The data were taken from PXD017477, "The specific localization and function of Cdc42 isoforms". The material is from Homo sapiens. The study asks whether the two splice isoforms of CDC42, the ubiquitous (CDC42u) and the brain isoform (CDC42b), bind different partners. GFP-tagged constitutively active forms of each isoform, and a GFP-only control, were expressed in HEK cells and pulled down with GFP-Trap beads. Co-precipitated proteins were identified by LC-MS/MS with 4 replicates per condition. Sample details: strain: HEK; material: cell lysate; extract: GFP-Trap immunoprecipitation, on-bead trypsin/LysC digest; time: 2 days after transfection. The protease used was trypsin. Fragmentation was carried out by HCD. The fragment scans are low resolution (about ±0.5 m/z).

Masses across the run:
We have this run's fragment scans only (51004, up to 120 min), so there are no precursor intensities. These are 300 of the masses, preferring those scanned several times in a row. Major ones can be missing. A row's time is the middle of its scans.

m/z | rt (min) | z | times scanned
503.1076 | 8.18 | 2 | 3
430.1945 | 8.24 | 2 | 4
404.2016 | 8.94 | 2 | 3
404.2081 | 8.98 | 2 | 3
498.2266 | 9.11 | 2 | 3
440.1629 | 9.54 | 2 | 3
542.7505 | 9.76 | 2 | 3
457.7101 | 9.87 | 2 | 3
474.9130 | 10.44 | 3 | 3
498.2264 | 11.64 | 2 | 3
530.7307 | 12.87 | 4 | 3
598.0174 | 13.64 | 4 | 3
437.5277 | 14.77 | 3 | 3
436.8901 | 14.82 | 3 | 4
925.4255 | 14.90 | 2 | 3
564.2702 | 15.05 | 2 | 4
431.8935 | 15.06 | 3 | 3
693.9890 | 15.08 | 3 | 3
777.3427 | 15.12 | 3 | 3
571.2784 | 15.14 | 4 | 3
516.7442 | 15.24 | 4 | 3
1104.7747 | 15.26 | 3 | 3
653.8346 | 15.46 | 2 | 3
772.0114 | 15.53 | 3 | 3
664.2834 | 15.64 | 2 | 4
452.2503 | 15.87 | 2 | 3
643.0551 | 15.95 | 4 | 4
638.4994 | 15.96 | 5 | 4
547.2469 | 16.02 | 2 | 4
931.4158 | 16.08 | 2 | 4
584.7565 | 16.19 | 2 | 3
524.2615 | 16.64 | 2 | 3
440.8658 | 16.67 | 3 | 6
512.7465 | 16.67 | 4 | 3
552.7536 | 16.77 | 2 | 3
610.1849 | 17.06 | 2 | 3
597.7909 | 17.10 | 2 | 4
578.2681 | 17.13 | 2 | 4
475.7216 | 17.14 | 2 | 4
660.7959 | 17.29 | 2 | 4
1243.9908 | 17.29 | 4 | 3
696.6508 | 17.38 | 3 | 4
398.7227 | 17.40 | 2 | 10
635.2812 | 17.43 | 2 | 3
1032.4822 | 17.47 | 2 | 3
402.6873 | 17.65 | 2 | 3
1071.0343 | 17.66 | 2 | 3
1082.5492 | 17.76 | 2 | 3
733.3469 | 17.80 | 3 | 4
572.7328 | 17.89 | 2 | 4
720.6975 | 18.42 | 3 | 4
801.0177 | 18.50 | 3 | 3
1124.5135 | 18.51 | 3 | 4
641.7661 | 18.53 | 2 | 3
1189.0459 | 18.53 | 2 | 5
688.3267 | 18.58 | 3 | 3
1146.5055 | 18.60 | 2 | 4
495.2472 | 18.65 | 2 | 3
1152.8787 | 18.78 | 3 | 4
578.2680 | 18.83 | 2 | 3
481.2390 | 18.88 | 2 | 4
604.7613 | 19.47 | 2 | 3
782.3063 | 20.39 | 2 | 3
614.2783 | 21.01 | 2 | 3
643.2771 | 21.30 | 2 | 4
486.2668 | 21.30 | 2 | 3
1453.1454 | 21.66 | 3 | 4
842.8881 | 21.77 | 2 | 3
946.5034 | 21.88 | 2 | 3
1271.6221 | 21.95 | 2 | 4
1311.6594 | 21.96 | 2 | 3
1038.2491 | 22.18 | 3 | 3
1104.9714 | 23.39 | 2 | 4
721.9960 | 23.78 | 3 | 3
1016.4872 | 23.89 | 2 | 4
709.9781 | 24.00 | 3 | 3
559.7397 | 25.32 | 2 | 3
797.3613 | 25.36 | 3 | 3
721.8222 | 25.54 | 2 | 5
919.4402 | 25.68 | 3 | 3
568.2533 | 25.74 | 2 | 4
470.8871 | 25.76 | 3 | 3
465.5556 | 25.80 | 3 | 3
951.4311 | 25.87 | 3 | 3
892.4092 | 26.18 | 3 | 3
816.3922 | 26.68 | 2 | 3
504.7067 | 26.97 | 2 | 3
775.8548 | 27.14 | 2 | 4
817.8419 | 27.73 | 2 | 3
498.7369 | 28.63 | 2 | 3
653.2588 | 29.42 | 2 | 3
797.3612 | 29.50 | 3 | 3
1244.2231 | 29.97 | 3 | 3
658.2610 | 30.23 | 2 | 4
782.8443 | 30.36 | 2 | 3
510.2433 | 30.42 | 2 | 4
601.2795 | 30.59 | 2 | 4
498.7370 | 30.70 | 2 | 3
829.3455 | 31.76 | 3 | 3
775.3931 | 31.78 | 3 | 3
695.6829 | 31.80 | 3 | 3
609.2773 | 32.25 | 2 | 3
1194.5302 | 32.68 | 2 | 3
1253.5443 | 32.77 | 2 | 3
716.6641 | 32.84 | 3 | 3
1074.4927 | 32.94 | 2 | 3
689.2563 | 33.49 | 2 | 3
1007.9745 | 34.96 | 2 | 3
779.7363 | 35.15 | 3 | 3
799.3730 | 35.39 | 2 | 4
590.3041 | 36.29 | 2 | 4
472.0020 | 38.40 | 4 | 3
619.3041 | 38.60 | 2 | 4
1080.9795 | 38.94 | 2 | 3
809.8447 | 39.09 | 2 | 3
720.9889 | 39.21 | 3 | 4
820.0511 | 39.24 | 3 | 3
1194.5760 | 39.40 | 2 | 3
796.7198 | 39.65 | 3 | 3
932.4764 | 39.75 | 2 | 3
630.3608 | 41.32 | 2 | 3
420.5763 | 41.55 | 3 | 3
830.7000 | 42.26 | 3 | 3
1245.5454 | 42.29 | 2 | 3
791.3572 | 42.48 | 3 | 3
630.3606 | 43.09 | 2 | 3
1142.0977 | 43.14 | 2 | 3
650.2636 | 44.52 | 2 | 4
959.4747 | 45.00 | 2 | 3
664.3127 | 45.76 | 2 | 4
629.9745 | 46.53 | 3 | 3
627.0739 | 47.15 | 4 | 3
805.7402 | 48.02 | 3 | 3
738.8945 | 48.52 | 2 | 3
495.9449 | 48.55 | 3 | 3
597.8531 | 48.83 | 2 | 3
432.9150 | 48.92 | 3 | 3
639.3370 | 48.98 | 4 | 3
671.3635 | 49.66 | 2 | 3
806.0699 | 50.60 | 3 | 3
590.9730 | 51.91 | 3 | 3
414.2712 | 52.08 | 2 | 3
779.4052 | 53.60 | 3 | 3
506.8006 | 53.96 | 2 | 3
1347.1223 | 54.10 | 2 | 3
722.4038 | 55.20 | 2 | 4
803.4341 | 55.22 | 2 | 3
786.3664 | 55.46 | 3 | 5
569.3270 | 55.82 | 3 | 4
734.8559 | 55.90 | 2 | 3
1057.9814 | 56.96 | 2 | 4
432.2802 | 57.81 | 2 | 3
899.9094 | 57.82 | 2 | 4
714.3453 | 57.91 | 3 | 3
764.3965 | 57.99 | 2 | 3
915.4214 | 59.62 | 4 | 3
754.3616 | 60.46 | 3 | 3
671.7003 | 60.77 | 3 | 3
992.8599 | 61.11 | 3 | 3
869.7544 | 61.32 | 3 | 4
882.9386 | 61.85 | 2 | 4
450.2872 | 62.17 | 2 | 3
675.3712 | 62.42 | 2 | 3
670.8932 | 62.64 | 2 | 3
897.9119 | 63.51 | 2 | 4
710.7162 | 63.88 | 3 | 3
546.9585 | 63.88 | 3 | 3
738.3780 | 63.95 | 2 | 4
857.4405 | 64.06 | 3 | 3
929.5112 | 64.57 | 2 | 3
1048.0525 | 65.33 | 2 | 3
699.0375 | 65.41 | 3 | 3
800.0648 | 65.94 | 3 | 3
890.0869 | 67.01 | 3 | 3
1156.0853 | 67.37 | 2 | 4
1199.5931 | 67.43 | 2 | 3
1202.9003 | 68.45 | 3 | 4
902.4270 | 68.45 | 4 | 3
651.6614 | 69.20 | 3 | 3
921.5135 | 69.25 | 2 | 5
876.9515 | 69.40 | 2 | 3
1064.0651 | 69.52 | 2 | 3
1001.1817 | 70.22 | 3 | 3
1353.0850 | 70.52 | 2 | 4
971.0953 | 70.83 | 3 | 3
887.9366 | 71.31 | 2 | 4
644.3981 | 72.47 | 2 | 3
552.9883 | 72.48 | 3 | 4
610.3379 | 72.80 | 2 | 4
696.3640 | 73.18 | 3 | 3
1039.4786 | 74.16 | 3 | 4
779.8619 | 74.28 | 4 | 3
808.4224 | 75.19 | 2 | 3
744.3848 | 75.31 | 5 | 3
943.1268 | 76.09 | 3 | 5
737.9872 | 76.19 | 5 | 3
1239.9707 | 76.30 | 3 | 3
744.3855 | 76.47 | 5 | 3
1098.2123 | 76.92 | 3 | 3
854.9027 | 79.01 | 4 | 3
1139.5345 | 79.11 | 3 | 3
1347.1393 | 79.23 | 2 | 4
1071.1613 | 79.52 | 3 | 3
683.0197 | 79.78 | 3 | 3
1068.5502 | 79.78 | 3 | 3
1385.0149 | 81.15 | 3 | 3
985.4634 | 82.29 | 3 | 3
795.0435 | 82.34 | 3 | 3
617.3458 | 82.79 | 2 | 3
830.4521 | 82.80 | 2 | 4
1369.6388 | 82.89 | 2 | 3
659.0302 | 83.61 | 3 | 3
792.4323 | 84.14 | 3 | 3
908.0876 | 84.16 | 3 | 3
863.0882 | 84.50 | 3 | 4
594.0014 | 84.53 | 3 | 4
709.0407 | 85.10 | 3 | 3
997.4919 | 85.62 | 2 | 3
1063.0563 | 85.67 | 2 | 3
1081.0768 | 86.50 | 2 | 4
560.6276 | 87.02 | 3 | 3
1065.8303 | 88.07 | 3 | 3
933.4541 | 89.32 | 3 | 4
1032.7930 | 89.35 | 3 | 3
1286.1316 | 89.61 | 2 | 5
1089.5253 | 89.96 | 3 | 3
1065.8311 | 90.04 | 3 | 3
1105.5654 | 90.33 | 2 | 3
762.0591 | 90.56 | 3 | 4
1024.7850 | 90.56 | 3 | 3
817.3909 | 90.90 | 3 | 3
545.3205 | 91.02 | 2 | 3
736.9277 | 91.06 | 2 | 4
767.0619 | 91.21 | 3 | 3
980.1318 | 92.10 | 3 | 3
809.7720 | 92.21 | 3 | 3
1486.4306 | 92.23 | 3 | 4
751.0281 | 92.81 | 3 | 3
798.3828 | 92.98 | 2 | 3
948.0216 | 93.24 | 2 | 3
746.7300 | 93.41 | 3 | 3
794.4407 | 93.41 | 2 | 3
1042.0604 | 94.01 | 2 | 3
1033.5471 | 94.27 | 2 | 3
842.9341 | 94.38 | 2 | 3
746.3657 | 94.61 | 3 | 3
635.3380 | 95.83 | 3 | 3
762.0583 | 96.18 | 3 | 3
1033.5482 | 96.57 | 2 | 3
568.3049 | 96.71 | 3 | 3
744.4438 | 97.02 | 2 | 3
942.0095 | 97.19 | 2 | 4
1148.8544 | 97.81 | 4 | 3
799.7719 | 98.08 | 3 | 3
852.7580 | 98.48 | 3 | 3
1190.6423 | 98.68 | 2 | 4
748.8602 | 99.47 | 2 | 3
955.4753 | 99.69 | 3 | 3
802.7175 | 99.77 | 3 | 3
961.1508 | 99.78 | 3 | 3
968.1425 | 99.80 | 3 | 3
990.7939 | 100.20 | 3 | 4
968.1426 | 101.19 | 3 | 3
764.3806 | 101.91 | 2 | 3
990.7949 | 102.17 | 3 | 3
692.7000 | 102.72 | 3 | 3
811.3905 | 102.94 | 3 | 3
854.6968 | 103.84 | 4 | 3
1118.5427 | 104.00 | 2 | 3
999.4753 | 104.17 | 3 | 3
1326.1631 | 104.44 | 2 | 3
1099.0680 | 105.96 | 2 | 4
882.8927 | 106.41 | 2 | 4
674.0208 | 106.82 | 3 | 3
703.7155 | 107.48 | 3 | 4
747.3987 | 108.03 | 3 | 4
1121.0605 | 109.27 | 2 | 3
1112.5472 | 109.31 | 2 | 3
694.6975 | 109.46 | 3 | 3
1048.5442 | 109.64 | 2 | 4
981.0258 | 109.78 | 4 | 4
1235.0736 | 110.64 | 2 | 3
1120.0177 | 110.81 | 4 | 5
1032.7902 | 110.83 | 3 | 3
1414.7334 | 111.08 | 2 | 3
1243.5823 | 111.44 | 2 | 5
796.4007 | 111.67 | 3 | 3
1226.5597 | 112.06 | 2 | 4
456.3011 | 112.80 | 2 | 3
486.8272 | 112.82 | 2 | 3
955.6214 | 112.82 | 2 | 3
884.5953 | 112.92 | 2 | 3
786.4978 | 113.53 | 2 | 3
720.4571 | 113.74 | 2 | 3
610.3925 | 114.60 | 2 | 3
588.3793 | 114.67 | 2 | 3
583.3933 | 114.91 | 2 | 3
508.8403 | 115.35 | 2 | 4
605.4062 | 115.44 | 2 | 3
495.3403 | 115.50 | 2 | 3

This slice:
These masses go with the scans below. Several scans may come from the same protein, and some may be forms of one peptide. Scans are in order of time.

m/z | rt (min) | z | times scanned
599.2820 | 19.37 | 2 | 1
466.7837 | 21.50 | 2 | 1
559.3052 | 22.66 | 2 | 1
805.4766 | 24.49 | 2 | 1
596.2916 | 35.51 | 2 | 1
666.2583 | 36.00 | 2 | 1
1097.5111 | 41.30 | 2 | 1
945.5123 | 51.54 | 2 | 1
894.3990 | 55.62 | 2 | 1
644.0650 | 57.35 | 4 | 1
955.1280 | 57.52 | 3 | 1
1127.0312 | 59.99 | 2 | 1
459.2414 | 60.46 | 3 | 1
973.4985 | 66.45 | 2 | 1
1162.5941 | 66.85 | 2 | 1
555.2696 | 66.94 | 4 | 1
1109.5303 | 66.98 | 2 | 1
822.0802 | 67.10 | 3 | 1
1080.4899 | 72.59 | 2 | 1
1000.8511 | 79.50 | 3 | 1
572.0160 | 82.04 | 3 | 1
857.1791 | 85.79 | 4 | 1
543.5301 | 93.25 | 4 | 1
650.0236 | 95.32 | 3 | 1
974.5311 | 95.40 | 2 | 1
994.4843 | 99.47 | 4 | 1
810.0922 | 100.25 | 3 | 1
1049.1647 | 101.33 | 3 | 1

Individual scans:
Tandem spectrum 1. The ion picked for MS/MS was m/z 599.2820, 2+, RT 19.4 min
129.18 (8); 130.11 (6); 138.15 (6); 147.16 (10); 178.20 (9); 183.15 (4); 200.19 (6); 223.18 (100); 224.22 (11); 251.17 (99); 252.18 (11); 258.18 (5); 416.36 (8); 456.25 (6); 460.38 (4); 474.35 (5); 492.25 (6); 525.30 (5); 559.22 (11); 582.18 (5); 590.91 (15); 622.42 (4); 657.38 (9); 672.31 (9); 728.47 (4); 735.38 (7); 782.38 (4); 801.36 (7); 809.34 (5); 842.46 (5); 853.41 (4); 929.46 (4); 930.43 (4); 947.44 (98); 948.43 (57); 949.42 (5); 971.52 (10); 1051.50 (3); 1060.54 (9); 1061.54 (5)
Potential peptides:
- HLPDNECIEK, probability 90%
Protein: Arginine--tRNA ligase, cytoplasmic (RARS1, P54136)
Peak annotations: 129.18 = y(1)-H2O+, 147.16 = y(1)+, 223.18 = a(2)+, 251.17 = b(2)+, 258.18 = y(2)-H2O+, 492.25 = y(4)+, 559.22 = b(5)-H2O+, 735.38 = y(6)+, 809.34 = b(7)+, 929.46 = y(8)-H2O+, 947.44 = y(8)+, 948.43 = y(8)+ M+1, 1051.50 = b(9)+, 1060.54 = y(9)+, 1061.54 = y(9)+ M+1

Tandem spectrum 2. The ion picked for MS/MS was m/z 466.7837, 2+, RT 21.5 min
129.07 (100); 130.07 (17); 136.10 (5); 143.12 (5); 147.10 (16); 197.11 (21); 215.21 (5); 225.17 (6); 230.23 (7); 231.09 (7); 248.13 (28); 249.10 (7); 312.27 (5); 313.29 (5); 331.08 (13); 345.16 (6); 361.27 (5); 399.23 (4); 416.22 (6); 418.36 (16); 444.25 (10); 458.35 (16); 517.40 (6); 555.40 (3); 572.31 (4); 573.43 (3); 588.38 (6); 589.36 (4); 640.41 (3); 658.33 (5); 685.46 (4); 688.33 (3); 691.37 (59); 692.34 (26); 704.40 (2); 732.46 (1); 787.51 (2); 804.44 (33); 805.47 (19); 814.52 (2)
Potential peptides:
- KICAVGITK, probability 90%
Protein: Exportin-2 (CSE1L, P55060)
Peak annotations: 129.07 = y(1)-H2O+, 147.10 = y(1)+, 225.17 = b(2)-NH3+, 230.23 = y(2)-H2O+, 231.09 = y(2)-NH3+, 248.13 = y(2)+, 345.16 = b(3)+, 361.27 = y(3)+, 399.23 = b(4)-NH3+, 416.22 = b(4)+, 418.36 = y(4)+, 517.40 = y(5)+, 555.40 = b(6)-NH3+, 572.31 = b(6)+, 588.38 = y(6)+, 685.46 = b(7)+, 691.37 = y(7)+, 692.34 = y(7)+ M+1, 787.51 = y(8)-NH3+, 804.44 = y(8)+, 805.47 = y(8)+ M+1

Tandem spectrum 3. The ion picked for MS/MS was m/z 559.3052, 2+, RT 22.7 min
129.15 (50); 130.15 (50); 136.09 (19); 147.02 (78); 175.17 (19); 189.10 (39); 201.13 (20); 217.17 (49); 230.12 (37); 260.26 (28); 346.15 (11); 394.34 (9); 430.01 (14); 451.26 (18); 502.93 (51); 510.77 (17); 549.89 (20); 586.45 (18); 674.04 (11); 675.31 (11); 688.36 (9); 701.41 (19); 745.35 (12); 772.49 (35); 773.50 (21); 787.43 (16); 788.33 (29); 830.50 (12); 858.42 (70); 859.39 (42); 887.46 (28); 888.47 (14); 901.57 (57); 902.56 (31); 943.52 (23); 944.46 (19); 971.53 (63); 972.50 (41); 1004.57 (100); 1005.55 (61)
Potential peptides:
- ICEADRVAIK, probability 90%
Protein: Exportin-2 (CSE1L, P55060)
Peak annotations: 129.15 = y(1)-H2O+, 130.15 = y(1)-NH3+, 147.02 = y(1)+, 189.10 = a(2)+, 217.17 = b(2)+, 260.26 = y(2)+, 346.15 = b(3)+, 394.34 = b(7)++, 451.26 = y(8)++, 502.93 = y(9)++, 586.45 = y(5)+, 688.36 = b(6)+, 701.41 = y(6)+, 772.49 = y(7)+, 773.50 = y(7)+ M+1, 787.43 = b(7)+, 830.50 = a(8)+, 858.42 = b(8)+, 859.39 = b(8)+ M+1, 901.57 = y(8)+, 902.56 = y(8)+ M+1, 943.52 = a(9)+, 971.53 = b(9)+, 972.50 = b(9)+ M+1, 1004.57 = y(9)+, 1005.55 = y(9)+ M+1

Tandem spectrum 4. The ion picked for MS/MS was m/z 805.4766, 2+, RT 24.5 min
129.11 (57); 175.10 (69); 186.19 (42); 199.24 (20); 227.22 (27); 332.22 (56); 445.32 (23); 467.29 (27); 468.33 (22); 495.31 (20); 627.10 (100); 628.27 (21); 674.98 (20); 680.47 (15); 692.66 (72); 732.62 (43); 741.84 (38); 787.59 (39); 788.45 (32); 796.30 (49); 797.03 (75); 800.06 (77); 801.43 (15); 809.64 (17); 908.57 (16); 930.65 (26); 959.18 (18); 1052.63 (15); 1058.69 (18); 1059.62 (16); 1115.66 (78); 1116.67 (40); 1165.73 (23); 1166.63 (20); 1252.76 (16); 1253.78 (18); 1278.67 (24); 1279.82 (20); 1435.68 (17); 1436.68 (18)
Potential peptides:
- LLMHGKEVGSIIGKK, probability 99%
Protein: Poly(rC)-binding protein 1 (PCBP1, Q15365) (or a close relative)
Peak annotations: 129.11 = y(1)-H2O+, 199.24 = a(2)+, 227.22 = b(2)+, 332.22 = y(3)+, 445.32 = y(4)+, 467.29 = a(4)+, 495.31 = b(4)+, 627.10 = y(12)++, 680.47 = b(6)+, 692.66 = y(13)++, 732.62 = b(14)++, 796.30 = p-H2O++, 801.43 = y(8)+, 809.64 = b(7)+, 908.57 = b(8)+, 930.65 = y(9)+, 1052.63 = b(10)+, 1058.69 = y(10)+, 1115.66 = y(11)+, 1116.67 = y(11)+ M+1, 1165.73 = b(11)+, 1166.63 = b(11)+ M+1, 1252.76 = y(12)+, 1278.67 = b(12)+, 1279.82 = b(12)+ M+1

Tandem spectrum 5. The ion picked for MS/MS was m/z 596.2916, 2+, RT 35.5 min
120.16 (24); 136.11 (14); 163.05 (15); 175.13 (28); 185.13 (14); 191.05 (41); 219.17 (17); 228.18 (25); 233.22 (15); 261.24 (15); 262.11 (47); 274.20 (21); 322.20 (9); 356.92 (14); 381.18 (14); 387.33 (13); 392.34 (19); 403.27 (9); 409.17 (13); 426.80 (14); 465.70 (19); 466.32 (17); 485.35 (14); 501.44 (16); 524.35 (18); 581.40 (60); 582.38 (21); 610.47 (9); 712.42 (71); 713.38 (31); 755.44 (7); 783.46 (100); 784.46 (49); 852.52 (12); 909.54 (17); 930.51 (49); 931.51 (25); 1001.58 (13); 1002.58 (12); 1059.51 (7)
Potential peptides:
- SCAFAMGHLVR, probability 90%
Protein: Proteasome adapter and scaffold protein ECM29 (ECPAS, Q5VYK3)
Peak annotations: 120.16 = imm(F), 163.05 = a(2)+, 175.13 = y(1)+, 191.05 = b(2)+, 262.11 = b(3)+, 274.20 = y(2)+, 356.92 = y(6)++, 381.18 = a(4)+, 387.33 = y(3)+, 392.34 = y(7)++, 403.27 = b(8)++, 409.17 = b(4)+, 465.70 = y(8)++, 501.44 = y(9)++, 524.35 = y(4)+, 581.40 = y(5)+, 582.38 = y(5)+ M+1, 712.42 = y(6)+, 713.38 = y(6)+ M+1, 783.46 = y(7)+, 784.46 = y(7)+ M+1, 930.51 = y(8)+, 931.51 = y(8)+ M+1, 1001.58 = y(9)+

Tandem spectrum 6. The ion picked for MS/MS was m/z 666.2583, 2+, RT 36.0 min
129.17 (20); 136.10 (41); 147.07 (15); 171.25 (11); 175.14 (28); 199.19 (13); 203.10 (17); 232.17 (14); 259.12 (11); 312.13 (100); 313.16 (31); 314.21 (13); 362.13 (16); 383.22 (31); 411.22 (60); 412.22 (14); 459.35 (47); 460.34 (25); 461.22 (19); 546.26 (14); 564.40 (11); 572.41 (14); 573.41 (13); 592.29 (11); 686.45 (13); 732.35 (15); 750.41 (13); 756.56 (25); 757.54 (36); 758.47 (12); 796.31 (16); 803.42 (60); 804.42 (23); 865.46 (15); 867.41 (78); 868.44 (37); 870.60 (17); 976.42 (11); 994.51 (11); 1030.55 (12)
Potential peptides: no confident match

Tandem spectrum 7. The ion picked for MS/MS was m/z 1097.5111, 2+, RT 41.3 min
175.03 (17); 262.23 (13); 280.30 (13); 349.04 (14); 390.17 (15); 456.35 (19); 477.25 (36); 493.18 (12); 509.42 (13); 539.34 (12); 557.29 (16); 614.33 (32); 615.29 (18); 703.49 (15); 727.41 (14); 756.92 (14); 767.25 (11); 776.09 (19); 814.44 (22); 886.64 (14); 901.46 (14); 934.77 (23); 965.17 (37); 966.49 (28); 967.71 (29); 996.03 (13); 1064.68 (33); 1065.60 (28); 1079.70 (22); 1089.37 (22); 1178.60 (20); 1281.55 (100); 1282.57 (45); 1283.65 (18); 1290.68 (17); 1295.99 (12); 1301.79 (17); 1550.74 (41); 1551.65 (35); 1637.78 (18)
Potential peptides:
- GDSPVTSPFQNYSSIHSQSR, probability 99%
Protein: Anaphase-promoting complex subunit 1 (ANAPC1, Q9H1A4)
Peak annotations: 175.03 = y(1)+, 262.23 = y(2)+, 390.17 = y(3)+, 456.35 = b(5)+, 477.25 = y(4)+, 539.34 = b(6)-H2O+, 557.29 = b(6)+, 614.33 = y(5)+, 727.41 = y(6)+, 776.09 = y(13)++, 814.44 = y(7)+, 901.46 = y(8)+, 1064.68 = y(9)+, 1065.60 = y(9)+ M+1, 1089.37 = p-NH3++, 1178.60 = y(10)+, 1550.74 = y(13)+, 1551.65 = y(13)+ M+1, 1637.78 = y(14)+

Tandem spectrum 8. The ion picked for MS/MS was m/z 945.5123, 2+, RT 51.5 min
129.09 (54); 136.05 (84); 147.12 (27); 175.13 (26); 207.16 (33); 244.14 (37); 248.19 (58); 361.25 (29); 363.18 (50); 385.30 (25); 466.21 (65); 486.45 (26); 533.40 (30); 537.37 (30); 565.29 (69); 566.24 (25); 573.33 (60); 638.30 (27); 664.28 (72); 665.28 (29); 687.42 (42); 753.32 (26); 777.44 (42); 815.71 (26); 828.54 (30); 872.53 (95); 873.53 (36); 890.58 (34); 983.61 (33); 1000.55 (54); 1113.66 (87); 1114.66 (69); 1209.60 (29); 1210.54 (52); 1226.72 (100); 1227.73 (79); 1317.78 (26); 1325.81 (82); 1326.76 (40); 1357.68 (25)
Potential peptides:
- AYQCVVLLQGKNPDITK, probability 90%
Protein: Arginine--tRNA ligase, cytoplasmic (RARS1, P54136)
Peak annotations: 129.09 = y(1)-H2O+, 136.05 = imm(Y), 147.12 = y(1)+, 207.16 = a(2)+, 248.19 = y(2)+, 361.25 = y(3)+, 363.18 = b(3)+, 466.21 = b(4)+, 565.29 = b(5)+, 566.24 = b(5)+ M+1, 573.33 = y(5)+, 664.28 = b(6)+, 665.28 = b(6)+ M+1, 687.42 = y(6)+, 777.44 = b(7)+, 828.54 = y(15)++, 872.53 = y(8)+, 873.53 = y(8)+ M+1, 890.58 = b(8)+, 1000.55 = y(9)+, 1113.66 = y(10)+, 1114.66 = y(10)+ M+1, 1226.72 = y(11)+, 1227.73 = y(11)+ M+1, 1317.78 = b(12)+, 1325.81 = y(12)+, 1326.76 = y(12)+ M+1

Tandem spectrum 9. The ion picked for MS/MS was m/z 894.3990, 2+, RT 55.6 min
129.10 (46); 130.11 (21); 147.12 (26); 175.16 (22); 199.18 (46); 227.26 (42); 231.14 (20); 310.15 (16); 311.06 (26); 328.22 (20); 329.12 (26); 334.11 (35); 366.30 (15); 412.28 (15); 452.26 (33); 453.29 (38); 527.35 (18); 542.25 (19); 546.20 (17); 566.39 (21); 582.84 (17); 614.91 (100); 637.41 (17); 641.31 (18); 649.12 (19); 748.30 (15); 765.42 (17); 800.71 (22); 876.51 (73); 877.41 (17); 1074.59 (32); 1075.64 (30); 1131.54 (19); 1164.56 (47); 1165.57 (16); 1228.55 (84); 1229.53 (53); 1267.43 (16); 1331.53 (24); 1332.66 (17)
Potential peptides:
- LLTECPPMM[+15.9949]DTEYTK, probability 50%
- LLTECPPM[+15.9949]MDTEYTK, probability 40%
Localization is not certain.
Protein: Exportin-2 (CSE1L, P55060)
Peak annotations (first sequence): 129.10 = y(1)-H2O+, 147.12 = y(1)+, 199.18 = a(2)+, 227.26 = b(2)+, 231.14 = y(2)-NH3+, 310.15 = b(3)-H2O+, 328.22 = b(3)+, 452.26 = y(7)++, 542.25 = b(5)-H2O+, 566.39 = y(9)++, 614.91 = y(10)++, 641.31 = y(5)+, 1131.54 = y(9)+, 1228.55 = y(10)+, 1229.53 = y(10)+ M+1, 1331.53 = y(11)+, 1332.66 = y(11)+ M+1

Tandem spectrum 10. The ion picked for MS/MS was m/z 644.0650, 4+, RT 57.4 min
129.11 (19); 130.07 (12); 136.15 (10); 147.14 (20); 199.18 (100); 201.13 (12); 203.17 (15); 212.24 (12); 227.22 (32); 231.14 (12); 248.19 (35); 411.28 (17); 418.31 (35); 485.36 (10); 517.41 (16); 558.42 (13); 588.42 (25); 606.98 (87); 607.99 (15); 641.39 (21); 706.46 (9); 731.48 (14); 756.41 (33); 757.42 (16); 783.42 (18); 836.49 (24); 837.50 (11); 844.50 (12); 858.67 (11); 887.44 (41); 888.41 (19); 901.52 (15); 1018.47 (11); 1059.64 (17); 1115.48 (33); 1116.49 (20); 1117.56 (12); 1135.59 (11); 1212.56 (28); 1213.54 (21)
Potential peptides:
- ICAVGITKLLTECPPM[+15.9949]MDTEYTK, probability 65%
- ICAVGITKLLTECP[+15.9949]PMMDTEYTK, probability 15%
- ICAVGITKLLTECPPMM[+15.9949]DTEYTK, probability 10%
Localization is not certain.
Protein: Exportin-2 (CSE1L, P55060)
Peak annotations (first sequence): 129.11 = y(1)-H2O+, 136.15 = imm(Y), 147.14 = y(1)+, 199.18 = b(2)-H2O+, 231.14 = y(2)-NH3+, 248.19 = y(2)+, 411.28 = y(3)+, 641.39 = y(5)+, 756.41 = y(6)+, 757.42 = y(6)+ M+1, 887.44 = y(7)+, 888.41 = y(7)+ M+1

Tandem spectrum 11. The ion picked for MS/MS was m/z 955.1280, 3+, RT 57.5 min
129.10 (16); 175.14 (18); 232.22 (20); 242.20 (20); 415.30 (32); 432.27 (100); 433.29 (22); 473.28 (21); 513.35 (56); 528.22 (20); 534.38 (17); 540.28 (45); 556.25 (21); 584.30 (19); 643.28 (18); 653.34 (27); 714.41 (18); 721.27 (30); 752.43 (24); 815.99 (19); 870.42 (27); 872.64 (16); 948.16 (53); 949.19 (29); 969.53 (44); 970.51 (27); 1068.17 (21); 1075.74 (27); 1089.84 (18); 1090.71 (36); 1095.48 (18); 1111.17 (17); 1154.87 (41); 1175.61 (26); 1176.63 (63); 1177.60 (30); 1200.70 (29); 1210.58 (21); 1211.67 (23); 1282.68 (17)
Potential peptides:
- MCLAHSAGVVPTSQSLADMQDHAPAIGR, probability 90%
Protein: Proteasome adapter and scaffold protein ECM29 (ECPAS, Q5VYK3)
Peak annotations: 175.14 = y(1)+, 232.22 = y(2)+, 513.35 = y(5)+, 528.22 = a(5)+, 556.25 = b(5)+, 584.30 = y(6)+ or b(12)++, 643.28 = b(6)+, 714.41 = b(7)+, 721.27 = y(7)+, 815.99 = y(24)+++, 870.42 = b(9)+, 948.16 = y(18)++, 969.53 = b(10)+, 970.51 = b(10)+ M+1, 1075.74 = y(21)++, 1095.48 = y(10)+, 1111.17 = y(22)++, 1154.87 = y(23)++, 1210.58 = y(11)+

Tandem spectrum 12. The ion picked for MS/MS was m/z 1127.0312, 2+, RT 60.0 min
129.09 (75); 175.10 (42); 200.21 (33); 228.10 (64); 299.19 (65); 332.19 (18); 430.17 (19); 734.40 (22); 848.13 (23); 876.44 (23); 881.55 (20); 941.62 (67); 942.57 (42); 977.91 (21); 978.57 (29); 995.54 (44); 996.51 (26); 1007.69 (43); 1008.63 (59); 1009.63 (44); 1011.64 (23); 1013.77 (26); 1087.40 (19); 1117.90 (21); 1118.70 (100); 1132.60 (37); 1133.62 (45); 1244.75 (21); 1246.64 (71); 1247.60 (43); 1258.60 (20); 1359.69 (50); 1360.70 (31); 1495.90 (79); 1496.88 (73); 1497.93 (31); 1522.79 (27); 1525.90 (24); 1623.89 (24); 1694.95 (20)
Potential peptides:
- NLAMEATYINHNFSQQCLR, probability 90%
Protein: Eukaryotic translation initiation factor 3 subunit D (EIF3D, O15371)
Peak annotations: 175.10 = y(1)+, 200.21 = a(2)+, 228.10 = b(2)+, 299.19 = b(3)+, 430.17 = b(4)+, 734.40 = y(6)+, 848.13 = y(14)++, 876.44 = b(8)-H2O+, 881.55 = y(7)+, 977.91 = y(16)++, 995.54 = y(8)+, 996.51 = y(8)+ M+1, 1007.69 = b(9)+, 1013.77 = y(17)++, 1117.90 = p-H2O++, 1132.60 = y(9)+, 1246.64 = y(10)+, 1247.60 = y(10)+ M+1, 1258.60 = b(11)+, 1359.69 = y(11)+, 1360.70 = y(11)+ M+1, 1522.79 = y(12)+, 1623.89 = y(13)+, 1694.95 = y(14)+

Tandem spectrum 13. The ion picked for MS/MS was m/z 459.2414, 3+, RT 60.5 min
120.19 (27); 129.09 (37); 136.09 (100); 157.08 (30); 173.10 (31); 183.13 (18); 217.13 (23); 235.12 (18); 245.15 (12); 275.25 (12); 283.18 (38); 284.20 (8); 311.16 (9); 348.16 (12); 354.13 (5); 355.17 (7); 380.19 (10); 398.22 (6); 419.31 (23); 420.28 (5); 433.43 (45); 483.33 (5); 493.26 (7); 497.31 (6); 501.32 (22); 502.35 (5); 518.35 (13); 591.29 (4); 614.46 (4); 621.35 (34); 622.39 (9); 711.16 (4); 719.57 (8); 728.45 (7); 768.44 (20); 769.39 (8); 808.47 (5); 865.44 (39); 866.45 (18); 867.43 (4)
Potential peptides:
- YFSLPFCVGSKK, probability 90%
Protein: Transmembrane 9 superfamily member 3 (TM9SF3, Q9HD45)
Peak annotations: 120.19 = imm(F), 129.09 = y(1)-H2O+, 136.09 = imm(Y), 275.25 = y(2)+, 283.18 = a(2)+, 311.16 = b(2)+ or y(6)++, 380.19 = b(3)-H2O+, 398.22 = b(3)+, 419.31 = y(4)+, 420.28 = y(4)+ M+1, 433.43 = y(8)++, 483.33 = a(4)+, 493.26 = b(4)-H2O+, 501.32 = y(5)-NH3+, 502.35 = y(5)-NH3+ M+1, 518.35 = y(5)+, 621.35 = y(6)+, 622.39 = y(6)+ M+1, 768.44 = y(7)+, 769.39 = y(7)+ M+1, 865.44 = y(8)+, 866.45 = y(8)+ M+1

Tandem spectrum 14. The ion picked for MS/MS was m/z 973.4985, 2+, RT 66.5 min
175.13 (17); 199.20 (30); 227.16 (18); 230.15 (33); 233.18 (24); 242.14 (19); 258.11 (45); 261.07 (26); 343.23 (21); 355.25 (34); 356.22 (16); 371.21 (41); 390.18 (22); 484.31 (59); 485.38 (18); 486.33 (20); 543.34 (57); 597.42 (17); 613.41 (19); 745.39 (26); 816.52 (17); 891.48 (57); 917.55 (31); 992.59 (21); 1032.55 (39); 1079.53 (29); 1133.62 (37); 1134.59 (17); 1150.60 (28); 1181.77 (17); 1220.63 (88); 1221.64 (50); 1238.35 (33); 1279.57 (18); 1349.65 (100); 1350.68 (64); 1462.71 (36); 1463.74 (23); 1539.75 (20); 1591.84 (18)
Potential peptides:
- ILQEIESTDTACVGPTLR, probability 90%
Protein: Exocyst complex component 6 (EXOC6, Q8TAG9)
Peak annotations: 175.13 = y(1)+, 199.20 = a(2)+, 227.16 = b(2)+, 355.25 = b(3)+, 484.31 = b(4)+, 485.38 = b(4)+ M+1, 486.33 = y(4)+, 543.34 = y(5)+, 597.42 = b(5)+, 745.39 = y(7)+, 816.52 = y(8)+, 917.55 = y(9)+, 1032.55 = y(10)+, 1133.62 = y(11)+, 1134.59 = y(11)+ M+1, 1220.63 = y(12)+, 1221.64 = y(12)+ M+1, 1349.65 = y(13)+, 1350.68 = y(13)+ M+1, 1462.71 = y(14)+, 1463.74 = y(14)+ M+1, 1539.75 = b(15)-H2O+, 1591.84 = y(15)+

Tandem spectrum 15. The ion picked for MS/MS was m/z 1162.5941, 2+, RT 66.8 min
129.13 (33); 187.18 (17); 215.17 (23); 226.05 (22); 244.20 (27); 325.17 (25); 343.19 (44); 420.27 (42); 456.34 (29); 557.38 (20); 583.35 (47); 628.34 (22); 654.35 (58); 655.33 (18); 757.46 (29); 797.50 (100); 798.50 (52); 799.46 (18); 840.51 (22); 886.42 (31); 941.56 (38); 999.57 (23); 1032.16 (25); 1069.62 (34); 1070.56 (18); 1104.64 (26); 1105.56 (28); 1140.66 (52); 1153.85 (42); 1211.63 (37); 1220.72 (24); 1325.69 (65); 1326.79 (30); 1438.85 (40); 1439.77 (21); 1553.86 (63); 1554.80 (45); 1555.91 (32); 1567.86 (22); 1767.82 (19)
Potential peptides:
- DKVLTAEELNAAQTSVAYGCIK, probability 90%
Protein: Arginine--tRNA ligase, cytoplasmic (RARS1, P54136)
Peak annotations: 129.13 = y(1)-H2O+, 226.05 = b(2)-H2O+, 244.20 = b(2)+, 325.17 = b(3)-H2O+, 343.19 = b(3)+, 420.27 = y(4)+, 456.34 = b(4)+, 557.38 = b(5)+, 583.35 = y(5)+, 628.34 = b(6)+, 654.35 = y(6)+, 655.33 = y(6)+ M+1, 757.46 = b(7)+, 840.51 = y(8)+, 886.42 = b(8)+, 941.56 = y(9)+, 999.57 = b(9)+, 1032.16 = y(20)-H2O++, 1069.62 = y(10)+, 1070.56 = y(10)+ M+1, 1105.56 = y(21)++, 1140.66 = y(11)+, 1153.85 = p-H2O++, 1211.63 = y(12)+, 1325.69 = y(13)+, 1326.79 = y(13)+ M+1, 1438.85 = y(14)+, 1439.77 = y(14)+ M+1, 1553.86 = b(15)-H2O+, 1554.80 = b(15)-H2O+ M+1, 1567.86 = y(15)+, 1767.82 = y(17)+

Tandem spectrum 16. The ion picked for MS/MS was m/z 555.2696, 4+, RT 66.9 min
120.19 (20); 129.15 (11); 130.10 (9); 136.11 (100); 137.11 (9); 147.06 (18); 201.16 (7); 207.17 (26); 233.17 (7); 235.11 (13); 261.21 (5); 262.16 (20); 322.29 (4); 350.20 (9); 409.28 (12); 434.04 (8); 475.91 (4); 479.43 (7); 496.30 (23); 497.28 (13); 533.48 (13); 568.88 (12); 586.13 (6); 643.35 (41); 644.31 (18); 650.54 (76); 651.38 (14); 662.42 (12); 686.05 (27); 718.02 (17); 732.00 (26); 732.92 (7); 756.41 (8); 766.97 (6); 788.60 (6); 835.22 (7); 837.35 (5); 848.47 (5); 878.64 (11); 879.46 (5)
Potential peptides:
- YADLSHNRLNDYIFSFDK, probability 99%
Protein: Arginine--tRNA ligase, cytoplasmic (RARS1, P54136)
Peak annotations: 120.19 = imm(F), 129.15 = y(1)-H2O+, 136.11 = imm(Y), 147.06 = y(1)+, 207.17 = a(2)+, 235.11 = b(2)+, 262.16 = y(2)+, 350.20 = b(3)+, 409.28 = y(3)+, 434.04 = b(11)+++, 479.43 = b(8)++, 496.30 = y(4)+, 586.13 = y(14)+++, 643.35 = y(5)+, 644.31 = y(5)+ M+1, 650.54 = b(11)++, 662.42 = y(16)+++, 732.00 = b(12)++, 756.41 = y(6)+, 788.60 = b(13)++, 835.22 = y(13)++, 878.64 = y(14)++

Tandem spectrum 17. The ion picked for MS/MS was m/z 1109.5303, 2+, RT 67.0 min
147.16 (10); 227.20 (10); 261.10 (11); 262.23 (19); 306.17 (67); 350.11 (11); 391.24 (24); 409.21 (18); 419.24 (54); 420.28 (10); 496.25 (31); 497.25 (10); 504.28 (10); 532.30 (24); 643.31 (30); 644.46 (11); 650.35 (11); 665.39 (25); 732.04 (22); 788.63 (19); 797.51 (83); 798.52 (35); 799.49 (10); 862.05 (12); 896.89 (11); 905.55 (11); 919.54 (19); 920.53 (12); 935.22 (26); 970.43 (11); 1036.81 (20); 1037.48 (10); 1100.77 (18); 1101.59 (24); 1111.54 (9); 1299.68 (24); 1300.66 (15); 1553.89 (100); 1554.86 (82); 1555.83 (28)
Same neutral mass as scan 16, in a different charge state and at about the same time. Recurring here: scan 16's b(11)++, b(12)++, b(13)++, y(1)+, y(2)+, y(3)+, y(4)+ and y(5)+.
Potential peptides:
- YADLSHNRLNDYIFSFDK, probability 90%
Protein: Arginine--tRNA ligase, cytoplasmic (RARS1, P54136)
Peak annotations: 147.16 = y(1)+, 262.23 = y(2)+, 350.11 = b(3)+, 391.24 = y(3)-H2O+, 409.21 = y(3)+, 496.25 = y(4)+, 497.25 = y(4)+ M+1, 532.30 = b(5)-H2O+, 643.31 = y(5)+, 644.46 = y(5)+ M+1, 650.35 = b(11)++, 732.04 = b(12)++, 788.63 = b(13)++, 862.05 = b(14)++, 905.55 = b(15)++, 919.54 = y(7)+, 920.53 = y(7)+ M+1, 935.22 = y(15)++, 1036.81 = b(17)++, 1100.77 = p-H2O++, 1299.68 = b(11)+, 1300.66 = b(11)+ M+1

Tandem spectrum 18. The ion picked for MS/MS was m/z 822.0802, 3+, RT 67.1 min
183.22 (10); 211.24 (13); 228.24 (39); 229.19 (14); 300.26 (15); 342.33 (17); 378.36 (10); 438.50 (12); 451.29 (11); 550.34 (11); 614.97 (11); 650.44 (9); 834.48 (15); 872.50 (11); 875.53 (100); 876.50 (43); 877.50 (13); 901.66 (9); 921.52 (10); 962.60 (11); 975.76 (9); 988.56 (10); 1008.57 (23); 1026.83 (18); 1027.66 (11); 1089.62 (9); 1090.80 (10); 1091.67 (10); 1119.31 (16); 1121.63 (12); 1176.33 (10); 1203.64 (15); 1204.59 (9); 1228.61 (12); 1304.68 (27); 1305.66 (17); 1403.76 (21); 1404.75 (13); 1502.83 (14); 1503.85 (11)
Potential peptides:
- INNACFEAVVVTNTIPQEDKMK, probability 90%
Protein: Ribose-phosphate pyrophosphokinase 1 (PRPS1, P60891)
Peak annotations: 211.24 = b(2)-NH3+, 228.24 = b(2)+, 342.33 = b(3)+, 438.50 = y(7)++, 650.44 = y(5)+, 875.53 = y(7)+, 876.50 = y(7)+ M+1, 901.66 = y(16)++, 962.60 = b(9)+, 988.56 = y(8)+, 1026.83 = y(18)++, 1089.62 = y(9)+, 1119.31 = y(20)++, 1176.33 = y(21)++, 1203.64 = y(10)+, 1204.59 = y(10)+ M+1, 1304.68 = y(11)+, 1305.66 = y(11)+ M+1, 1403.76 = y(12)+, 1404.75 = y(12)+ M+1, 1502.83 = y(13)+, 1503.85 = y(13)+ M+1

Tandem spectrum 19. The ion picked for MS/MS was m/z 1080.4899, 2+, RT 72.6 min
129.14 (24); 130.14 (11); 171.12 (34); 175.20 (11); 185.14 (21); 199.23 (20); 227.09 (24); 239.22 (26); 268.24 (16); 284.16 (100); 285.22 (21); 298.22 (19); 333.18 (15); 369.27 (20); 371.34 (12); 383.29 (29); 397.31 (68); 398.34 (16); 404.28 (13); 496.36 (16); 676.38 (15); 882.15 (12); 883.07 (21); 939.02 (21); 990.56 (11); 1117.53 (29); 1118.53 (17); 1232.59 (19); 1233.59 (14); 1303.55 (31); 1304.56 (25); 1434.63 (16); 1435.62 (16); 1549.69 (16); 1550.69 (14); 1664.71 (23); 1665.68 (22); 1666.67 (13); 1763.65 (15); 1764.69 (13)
Potential peptides:
- VAILVDDM[+15.9949]AD[-18.0106]TCGTICHAADK, probability 15%
- VAILVDDM[+15.9949]ADTCGT[-18.0106]ICHAADK, probability 5%
- VAILVDDM[+15.9949]ADT[-18.0106]CGTICHAADK, probability 5%
Localization is not certain.
Protein: Ribose-phosphate pyrophosphokinase 1 (PRPS1, P60891) (or a close relative), if the peptide is right
Peak annotations (first sequence): 129.14 = y(1)-H2O+, 171.12 = b(2)+, 284.16 = b(3)+, 333.18 = y(3)+, 369.27 = a(4)+, 397.31 = b(4)+, 398.34 = b(4)+ M+1, 404.28 = y(4)+, 496.36 = b(5)+, 939.02 = y(18)++, 1434.63 = y(14)+, 1435.62 = y(14)+ M+1, 1549.69 = y(15)+, 1550.69 = y(15)+ M+1, 1664.71 = y(16)+, 1665.68 = y(16)+ M+1, 1763.65 = y(17)+, 1764.69 = y(17)+ M+1

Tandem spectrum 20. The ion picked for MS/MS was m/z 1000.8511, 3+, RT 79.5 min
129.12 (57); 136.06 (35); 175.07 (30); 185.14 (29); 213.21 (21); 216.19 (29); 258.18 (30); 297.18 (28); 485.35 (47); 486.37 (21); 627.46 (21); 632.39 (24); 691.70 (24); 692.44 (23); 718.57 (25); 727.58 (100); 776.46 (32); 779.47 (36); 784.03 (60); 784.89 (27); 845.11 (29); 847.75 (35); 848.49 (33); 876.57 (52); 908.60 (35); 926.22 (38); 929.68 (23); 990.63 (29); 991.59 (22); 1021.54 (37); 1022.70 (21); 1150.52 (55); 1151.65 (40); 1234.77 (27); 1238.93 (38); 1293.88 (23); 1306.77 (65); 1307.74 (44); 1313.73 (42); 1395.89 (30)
Potential peptides:
- KSISHYHETLGEALQGVELEFSGLDIK, probability 99%
Protein: Transmembrane 9 superfamily member 3 (TM9SF3, Q9HD45)
Peak annotations: 129.12 = y(1)-H2O+, 136.06 = imm(Y), 216.19 = b(2)+, 485.35 = b(13)+++, 627.46 = b(11)++, 632.39 = y(6)+, 727.58 = b(13)++, 779.47 = y(7)+, 784.03 = b(14)++, 847.75 = b(15)++, 876.57 = b(16)++, 908.60 = y(8)+, 926.22 = b(17)++, 990.63 = b(18)++, 1021.54 = y(9)+, 1022.70 = y(9)+ M+1, 1150.52 = y(10)+, 1151.65 = y(10)+ M+1, 1306.77 = y(12)+, 1307.74 = y(12)+ M+1, 1313.73 = b(24)++

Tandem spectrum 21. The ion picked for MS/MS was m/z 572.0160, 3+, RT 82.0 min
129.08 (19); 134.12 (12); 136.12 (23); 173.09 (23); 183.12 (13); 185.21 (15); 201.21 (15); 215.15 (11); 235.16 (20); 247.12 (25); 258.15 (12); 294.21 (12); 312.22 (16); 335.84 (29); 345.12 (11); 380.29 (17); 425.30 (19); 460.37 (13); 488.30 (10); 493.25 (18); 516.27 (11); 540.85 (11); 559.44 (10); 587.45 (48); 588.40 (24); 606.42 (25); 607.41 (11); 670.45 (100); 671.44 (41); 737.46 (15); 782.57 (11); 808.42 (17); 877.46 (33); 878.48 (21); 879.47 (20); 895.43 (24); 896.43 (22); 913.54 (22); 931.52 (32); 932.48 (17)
Potential peptides:
- KIVFVPGCSIPLTIVK, probability 90%
Protein: Arginine--tRNA ligase, cytoplasmic (RARS1, P54136)
Peak annotations: 129.08 = y(1)-H2O+, 294.21 = b(5)++, 335.84 = y(6)++, 460.37 = y(4)+, 488.30 = b(4)+, 516.27 = y(10)++, 559.44 = a(5)+, 587.45 = b(5)+, 588.40 = b(5)+ M+1, 670.45 = y(6)+, 671.44 = y(6)+ M+1, 913.54 = b(9)-H2O+, 931.52 = b(9)+, 932.48 = b(9)+ M+1

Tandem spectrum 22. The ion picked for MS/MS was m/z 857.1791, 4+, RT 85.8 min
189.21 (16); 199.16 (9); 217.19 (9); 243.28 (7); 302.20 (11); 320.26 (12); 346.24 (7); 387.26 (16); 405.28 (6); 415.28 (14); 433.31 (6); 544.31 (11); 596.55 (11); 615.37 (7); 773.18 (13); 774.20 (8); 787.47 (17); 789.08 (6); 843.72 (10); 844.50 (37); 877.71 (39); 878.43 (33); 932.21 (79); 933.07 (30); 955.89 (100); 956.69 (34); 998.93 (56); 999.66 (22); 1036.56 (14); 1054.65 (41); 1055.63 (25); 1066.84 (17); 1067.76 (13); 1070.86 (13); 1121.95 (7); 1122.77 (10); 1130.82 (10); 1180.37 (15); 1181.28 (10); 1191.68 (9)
Potential peptides:
- ESCLEAYTGIVQGLKGDQENVHPDVMLVQPR, probability 90%
Protein: Importin subunit beta-1 (KPNB1, Q14974)
Peak annotations: 189.21 = a(2)+, 199.16 = b(2)-H2O+, 217.19 = b(2)+, 302.20 = b(3)-H2O+, 320.26 = b(3)+, 405.28 = a(4)+, 415.28 = b(4)-H2O+, 433.31 = b(4)+, 544.31 = b(5)-H2O+, 596.55 = y(10)++, 615.37 = b(6)-H2O+, 787.47 = y(21)+++, 877.71 = y(24)+++, 932.21 = y(25)+++, 955.89 = y(26)+++, 998.93 = y(27)+++, 1036.56 = y(28)+++ or y(9)-H2O+, 1054.65 = y(9)+, 1055.63 = y(9)+ M+1, 1066.84 = y(19)++, 1070.86 = y(29)+++, 1121.95 = y(20)-H2O++, 1130.82 = y(20)++, 1180.37 = y(21)++, 1191.68 = y(10)+

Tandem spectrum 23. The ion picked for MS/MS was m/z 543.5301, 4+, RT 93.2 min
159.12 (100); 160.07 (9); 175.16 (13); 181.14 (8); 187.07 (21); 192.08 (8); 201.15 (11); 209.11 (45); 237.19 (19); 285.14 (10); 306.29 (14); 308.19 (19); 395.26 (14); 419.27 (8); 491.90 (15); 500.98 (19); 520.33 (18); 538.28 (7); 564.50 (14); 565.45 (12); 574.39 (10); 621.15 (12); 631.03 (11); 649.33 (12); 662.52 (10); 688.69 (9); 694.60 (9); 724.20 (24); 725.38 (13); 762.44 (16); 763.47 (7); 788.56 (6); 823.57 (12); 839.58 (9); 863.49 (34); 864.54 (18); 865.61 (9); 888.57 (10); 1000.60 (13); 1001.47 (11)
Potential peptides:
- SVAHVTEADLFHTIETLMR picked at isotope +1, probability 90%
Protein: CCR4-NOT transcription complex subunit 1 (CNOT1, A5YKK6)
Peak annotations: 159.12 = a(2)+, 175.16 = y(1)+, 187.07 = b(2)+, 306.29 = y(2)+, 395.26 = b(4)+, 419.27 = y(3)+, 500.98 = y(8)++, 520.33 = y(4)+, 574.39 = y(9)++, 631.03 = y(10)++, 649.33 = y(5)+, 688.69 = y(11)++, 724.20 = y(12)++, 762.44 = y(6)+, 763.47 = y(6)+ M+1, 788.56 = y(13)++, 863.49 = y(7)+, 864.54 = y(7)+ M+1, 888.57 = y(15)++, 1000.60 = y(8)+

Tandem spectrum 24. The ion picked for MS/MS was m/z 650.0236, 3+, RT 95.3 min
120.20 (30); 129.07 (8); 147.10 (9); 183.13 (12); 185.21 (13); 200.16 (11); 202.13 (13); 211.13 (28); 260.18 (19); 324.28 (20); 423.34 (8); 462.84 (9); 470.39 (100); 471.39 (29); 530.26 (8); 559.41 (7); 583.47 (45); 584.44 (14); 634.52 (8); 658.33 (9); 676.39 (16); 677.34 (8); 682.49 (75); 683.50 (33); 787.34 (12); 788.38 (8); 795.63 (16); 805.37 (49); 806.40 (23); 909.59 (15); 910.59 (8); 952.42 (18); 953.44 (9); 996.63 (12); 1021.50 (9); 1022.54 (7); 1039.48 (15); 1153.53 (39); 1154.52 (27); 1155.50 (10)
Potential peptides:
- EDRFQEFSNIVIPLIK, probability 99%
Protein: Proteasome adapter and scaffold protein ECM29 (ECPAS, Q5VYK3)
Peak annotations: 120.20 = imm(F), 129.07 = y(1)-H2O+, 147.10 = y(1)+, 260.18 = y(2)+, 470.39 = y(4)+, 471.39 = y(4)+ M+1, 530.26 = b(4)-H2O+, 583.47 = y(5)+, 584.44 = y(5)+ M+1, 658.33 = b(5)-H2O+, 676.39 = b(5)+, 677.34 = b(5)+ M+1, 682.49 = y(6)+, 787.34 = b(6)-H2O+, 795.63 = y(7)+, 805.37 = b(6)+, 806.40 = b(6)+ M+1, 909.59 = y(8)+, 910.59 = y(8)+ M+1, 952.42 = b(7)+, 953.44 = b(7)+ M+1, 996.63 = y(9)+, 1021.50 = b(8)-H2O+, 1039.48 = b(8)+, 1153.53 = b(9)+, 1154.52 = b(9)+ M+1

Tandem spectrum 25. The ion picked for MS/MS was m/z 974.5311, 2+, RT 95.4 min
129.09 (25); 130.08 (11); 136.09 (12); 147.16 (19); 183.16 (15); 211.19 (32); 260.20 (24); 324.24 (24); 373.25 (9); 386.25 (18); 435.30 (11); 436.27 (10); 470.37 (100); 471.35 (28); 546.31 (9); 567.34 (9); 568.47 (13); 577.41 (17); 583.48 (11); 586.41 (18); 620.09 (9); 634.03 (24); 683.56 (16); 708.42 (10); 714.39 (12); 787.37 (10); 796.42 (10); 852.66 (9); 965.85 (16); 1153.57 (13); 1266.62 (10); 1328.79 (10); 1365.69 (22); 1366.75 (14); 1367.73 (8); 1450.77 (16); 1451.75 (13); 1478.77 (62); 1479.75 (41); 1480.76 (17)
The same neutral mass as scan 24, in a different charge state and at about the same time. The peaks in common include that scan's b(9)+, y(1)+, y(2)+, y(4)+ and y(5)+.
Potential peptides:
- EDRFQEFSNIVIPLIK, probability 99%
Protein: Proteasome adapter and scaffold protein ECM29 (ECPAS, Q5VYK3)
Peak annotations: 129.09 = y(1)-H2O+, 147.16 = y(1)+, 260.20 = y(2)+, 373.25 = a(3)+ or y(3)+, 470.37 = y(4)+, 471.35 = y(4)+ M+1, 577.41 = b(9)++, 583.48 = y(5)+, 634.03 = b(10)++, 683.56 = b(11)++, 787.37 = b(6)-H2O+, 852.66 = y(14)++, 965.85 = p-H2O++, 1153.57 = b(9)+, 1266.62 = b(10)+, 1365.69 = b(11)+, 1366.75 = b(11)+ M+1, 1450.77 = a(12)+, 1478.77 = b(12)+, 1479.75 = b(12)+ M+1

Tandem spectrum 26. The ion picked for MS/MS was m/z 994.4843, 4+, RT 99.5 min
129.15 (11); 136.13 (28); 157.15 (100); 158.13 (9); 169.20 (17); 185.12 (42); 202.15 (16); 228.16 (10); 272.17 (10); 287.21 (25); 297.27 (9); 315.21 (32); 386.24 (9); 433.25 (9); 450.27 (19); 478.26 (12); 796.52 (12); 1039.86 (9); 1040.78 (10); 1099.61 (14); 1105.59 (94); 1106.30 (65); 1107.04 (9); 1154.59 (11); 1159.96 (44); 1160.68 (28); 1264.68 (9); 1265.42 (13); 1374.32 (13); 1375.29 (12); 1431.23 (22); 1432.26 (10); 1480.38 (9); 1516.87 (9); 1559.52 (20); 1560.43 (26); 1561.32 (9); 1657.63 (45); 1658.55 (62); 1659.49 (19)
Potential peptides: unknown

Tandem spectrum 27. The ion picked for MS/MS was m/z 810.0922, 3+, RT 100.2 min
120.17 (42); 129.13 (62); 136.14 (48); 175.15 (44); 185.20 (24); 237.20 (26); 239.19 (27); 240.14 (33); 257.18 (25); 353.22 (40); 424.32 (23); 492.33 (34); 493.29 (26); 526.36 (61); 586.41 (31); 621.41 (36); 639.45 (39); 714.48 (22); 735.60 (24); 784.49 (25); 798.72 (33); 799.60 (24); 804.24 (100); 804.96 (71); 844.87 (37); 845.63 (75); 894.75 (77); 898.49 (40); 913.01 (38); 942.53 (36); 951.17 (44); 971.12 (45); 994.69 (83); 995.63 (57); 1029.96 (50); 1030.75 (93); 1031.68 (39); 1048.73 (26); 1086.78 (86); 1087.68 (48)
Potential peptides:
- QQLASLVGTMLAYSLTYRQER, probability 90%
Protein: Chromosome transmission fidelity protein 18 homolog (CHTF18, Q8WVB6)
Peak annotations: 136.14 = imm(Y), 175.15 = y(1)+, 239.19 = b(2)-H2O+, 257.18 = b(2)+, 424.32 = b(4)-NH3+, 804.24 = p-H2O+++, 844.87 = y(14)++, 894.75 = y(15)++, 898.49 = b(9)+, 951.17 = y(16)++, 994.69 = y(17)++, 1029.96 = y(18)++, 1086.78 = y(19)++

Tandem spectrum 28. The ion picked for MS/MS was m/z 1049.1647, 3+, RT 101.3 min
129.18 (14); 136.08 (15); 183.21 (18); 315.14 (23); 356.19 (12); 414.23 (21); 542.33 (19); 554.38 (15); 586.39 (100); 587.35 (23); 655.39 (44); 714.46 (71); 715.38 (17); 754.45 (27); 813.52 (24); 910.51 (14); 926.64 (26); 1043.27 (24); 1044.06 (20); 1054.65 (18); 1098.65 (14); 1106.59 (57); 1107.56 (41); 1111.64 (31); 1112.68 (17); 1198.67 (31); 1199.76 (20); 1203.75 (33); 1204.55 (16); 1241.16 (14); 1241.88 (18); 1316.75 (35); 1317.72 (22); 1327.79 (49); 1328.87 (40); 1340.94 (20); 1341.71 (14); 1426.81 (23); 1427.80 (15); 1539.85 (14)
Potential peptides:
- WAGVFRDIFEEDNYSPIPVVNEEEYK, probability 60%
Protein: Exocyst complex component 6 (EXOC6, Q8TAG9), if the peptide is right
Peak annotations: 129.18 = y(1)-H2O+, 136.08 = imm(Y), 315.14 = b(3)+, 414.23 = b(4)+, 910.51 = y(7)+, 1043.27 = p-H2O+++, 1106.59 = y(9)+, 1107.56 = y(9)+ M+1, 1203.75 = b(10)-H2O+, 1204.55 = b(10)-H2O+ M+1, 1316.75 = y(11)+, 1317.72 = y(11)+ M+1

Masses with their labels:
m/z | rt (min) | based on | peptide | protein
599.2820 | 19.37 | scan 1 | HLPDNECIEK | RARS1
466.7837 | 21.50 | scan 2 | KICAVGITK | CSE1L
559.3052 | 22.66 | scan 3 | ICEADRVAIK | CSE1L
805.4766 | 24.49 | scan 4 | LLMHGKEVGSIIGKK | PCBP1 (or a close relative)
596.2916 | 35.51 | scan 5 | SCAFAMGHLVR | ECPAS
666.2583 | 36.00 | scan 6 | unlabelled | -
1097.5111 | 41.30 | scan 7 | GDSPVTSPFQNYSSIHSQSR | ANAPC1
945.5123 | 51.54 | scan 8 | AYQCVVLLQGKNPDITK | RARS1
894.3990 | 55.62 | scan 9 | LLTECPPMM[+15.9949]DTEYTK (site uncertain) | CSE1L
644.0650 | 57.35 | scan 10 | ICAVGITKLLTECPPM[+15.9949]MDTEYTK (site uncertain) | CSE1L
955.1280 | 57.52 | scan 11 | MCLAHSAGVVPTSQSLADMQDHAPAIGR | ECPAS
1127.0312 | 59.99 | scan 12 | NLAMEATYINHNFSQQCLR | EIF3D
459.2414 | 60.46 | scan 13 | YFSLPFCVGSKK | TM9SF3
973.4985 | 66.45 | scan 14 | ILQEIESTDTACVGPTLR | EXOC6
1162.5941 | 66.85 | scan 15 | DKVLTAEELNAAQTSVAYGCIK | RARS1
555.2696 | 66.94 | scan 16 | YADLSHNRLNDYIFSFDK | RARS1
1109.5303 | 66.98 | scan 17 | YADLSHNRLNDYIFSFDK | RARS1
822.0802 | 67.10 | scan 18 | INNACFEAVVVTNTIPQEDKMK | PRPS1
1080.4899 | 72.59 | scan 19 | VAILVDDM[+15.9949]AD[-18.0106]TCGTICHAADK (only a guess) | PRPS1 (or a close relative), if the peptide is right
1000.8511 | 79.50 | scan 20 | KSISHYHETLGEALQGVELEFSGLDIK | TM9SF3
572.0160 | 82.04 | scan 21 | KIVFVPGCSIPLTIVK | RARS1
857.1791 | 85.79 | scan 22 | ESCLEAYTGIVQGLKGDQENVHPDVMLVQPR | KPNB1
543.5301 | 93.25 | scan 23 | SVAHVTEADLFHTIETLMR picked at isotope +1 | CNOT1
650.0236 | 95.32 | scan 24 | EDRFQEFSNIVIPLIK | ECPAS
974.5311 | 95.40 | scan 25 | EDRFQEFSNIVIPLIK | ECPAS
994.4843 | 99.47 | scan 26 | unlabelled | -
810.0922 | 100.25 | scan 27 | QQLASLVGTMLAYSLTYRQER | CHTF18
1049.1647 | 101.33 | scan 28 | WAGVFRDIFEEDNYSPIPVVNEEEYK (uncertain) | EXOC6, if the peptide is right

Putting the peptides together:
- Scans 1, 8, 15, 16, 17 and 21: 5 peptides of Arginine--tRNA ligase, cytoplasmic (RARS1, P54136). These scans cover residues 144-153, 290-306, 362-377 and 483-522 of its 660 residues.
- Scans 2, 3, 9 and 10: 4 peptides of Exportin-2 (CSE1L, P55060). These scans cover residues 84-93 and 840-863 of its 971 residues.
- Scans 5, 11, 24 and 25: 3 peptides of Proteasome adapter and scaffold protein ECM29 (ECPAS, Q5VYK3). These scans cover residues 601-628, 1419-1429 and 1648-1663 of its 1845 residues.
- Scans 13 and 20: 2 peptides of Transmembrane 9 superfamily member 3 (TM9SF3, Q9HD45). These scans cover residues 60-97 of its 589 residues.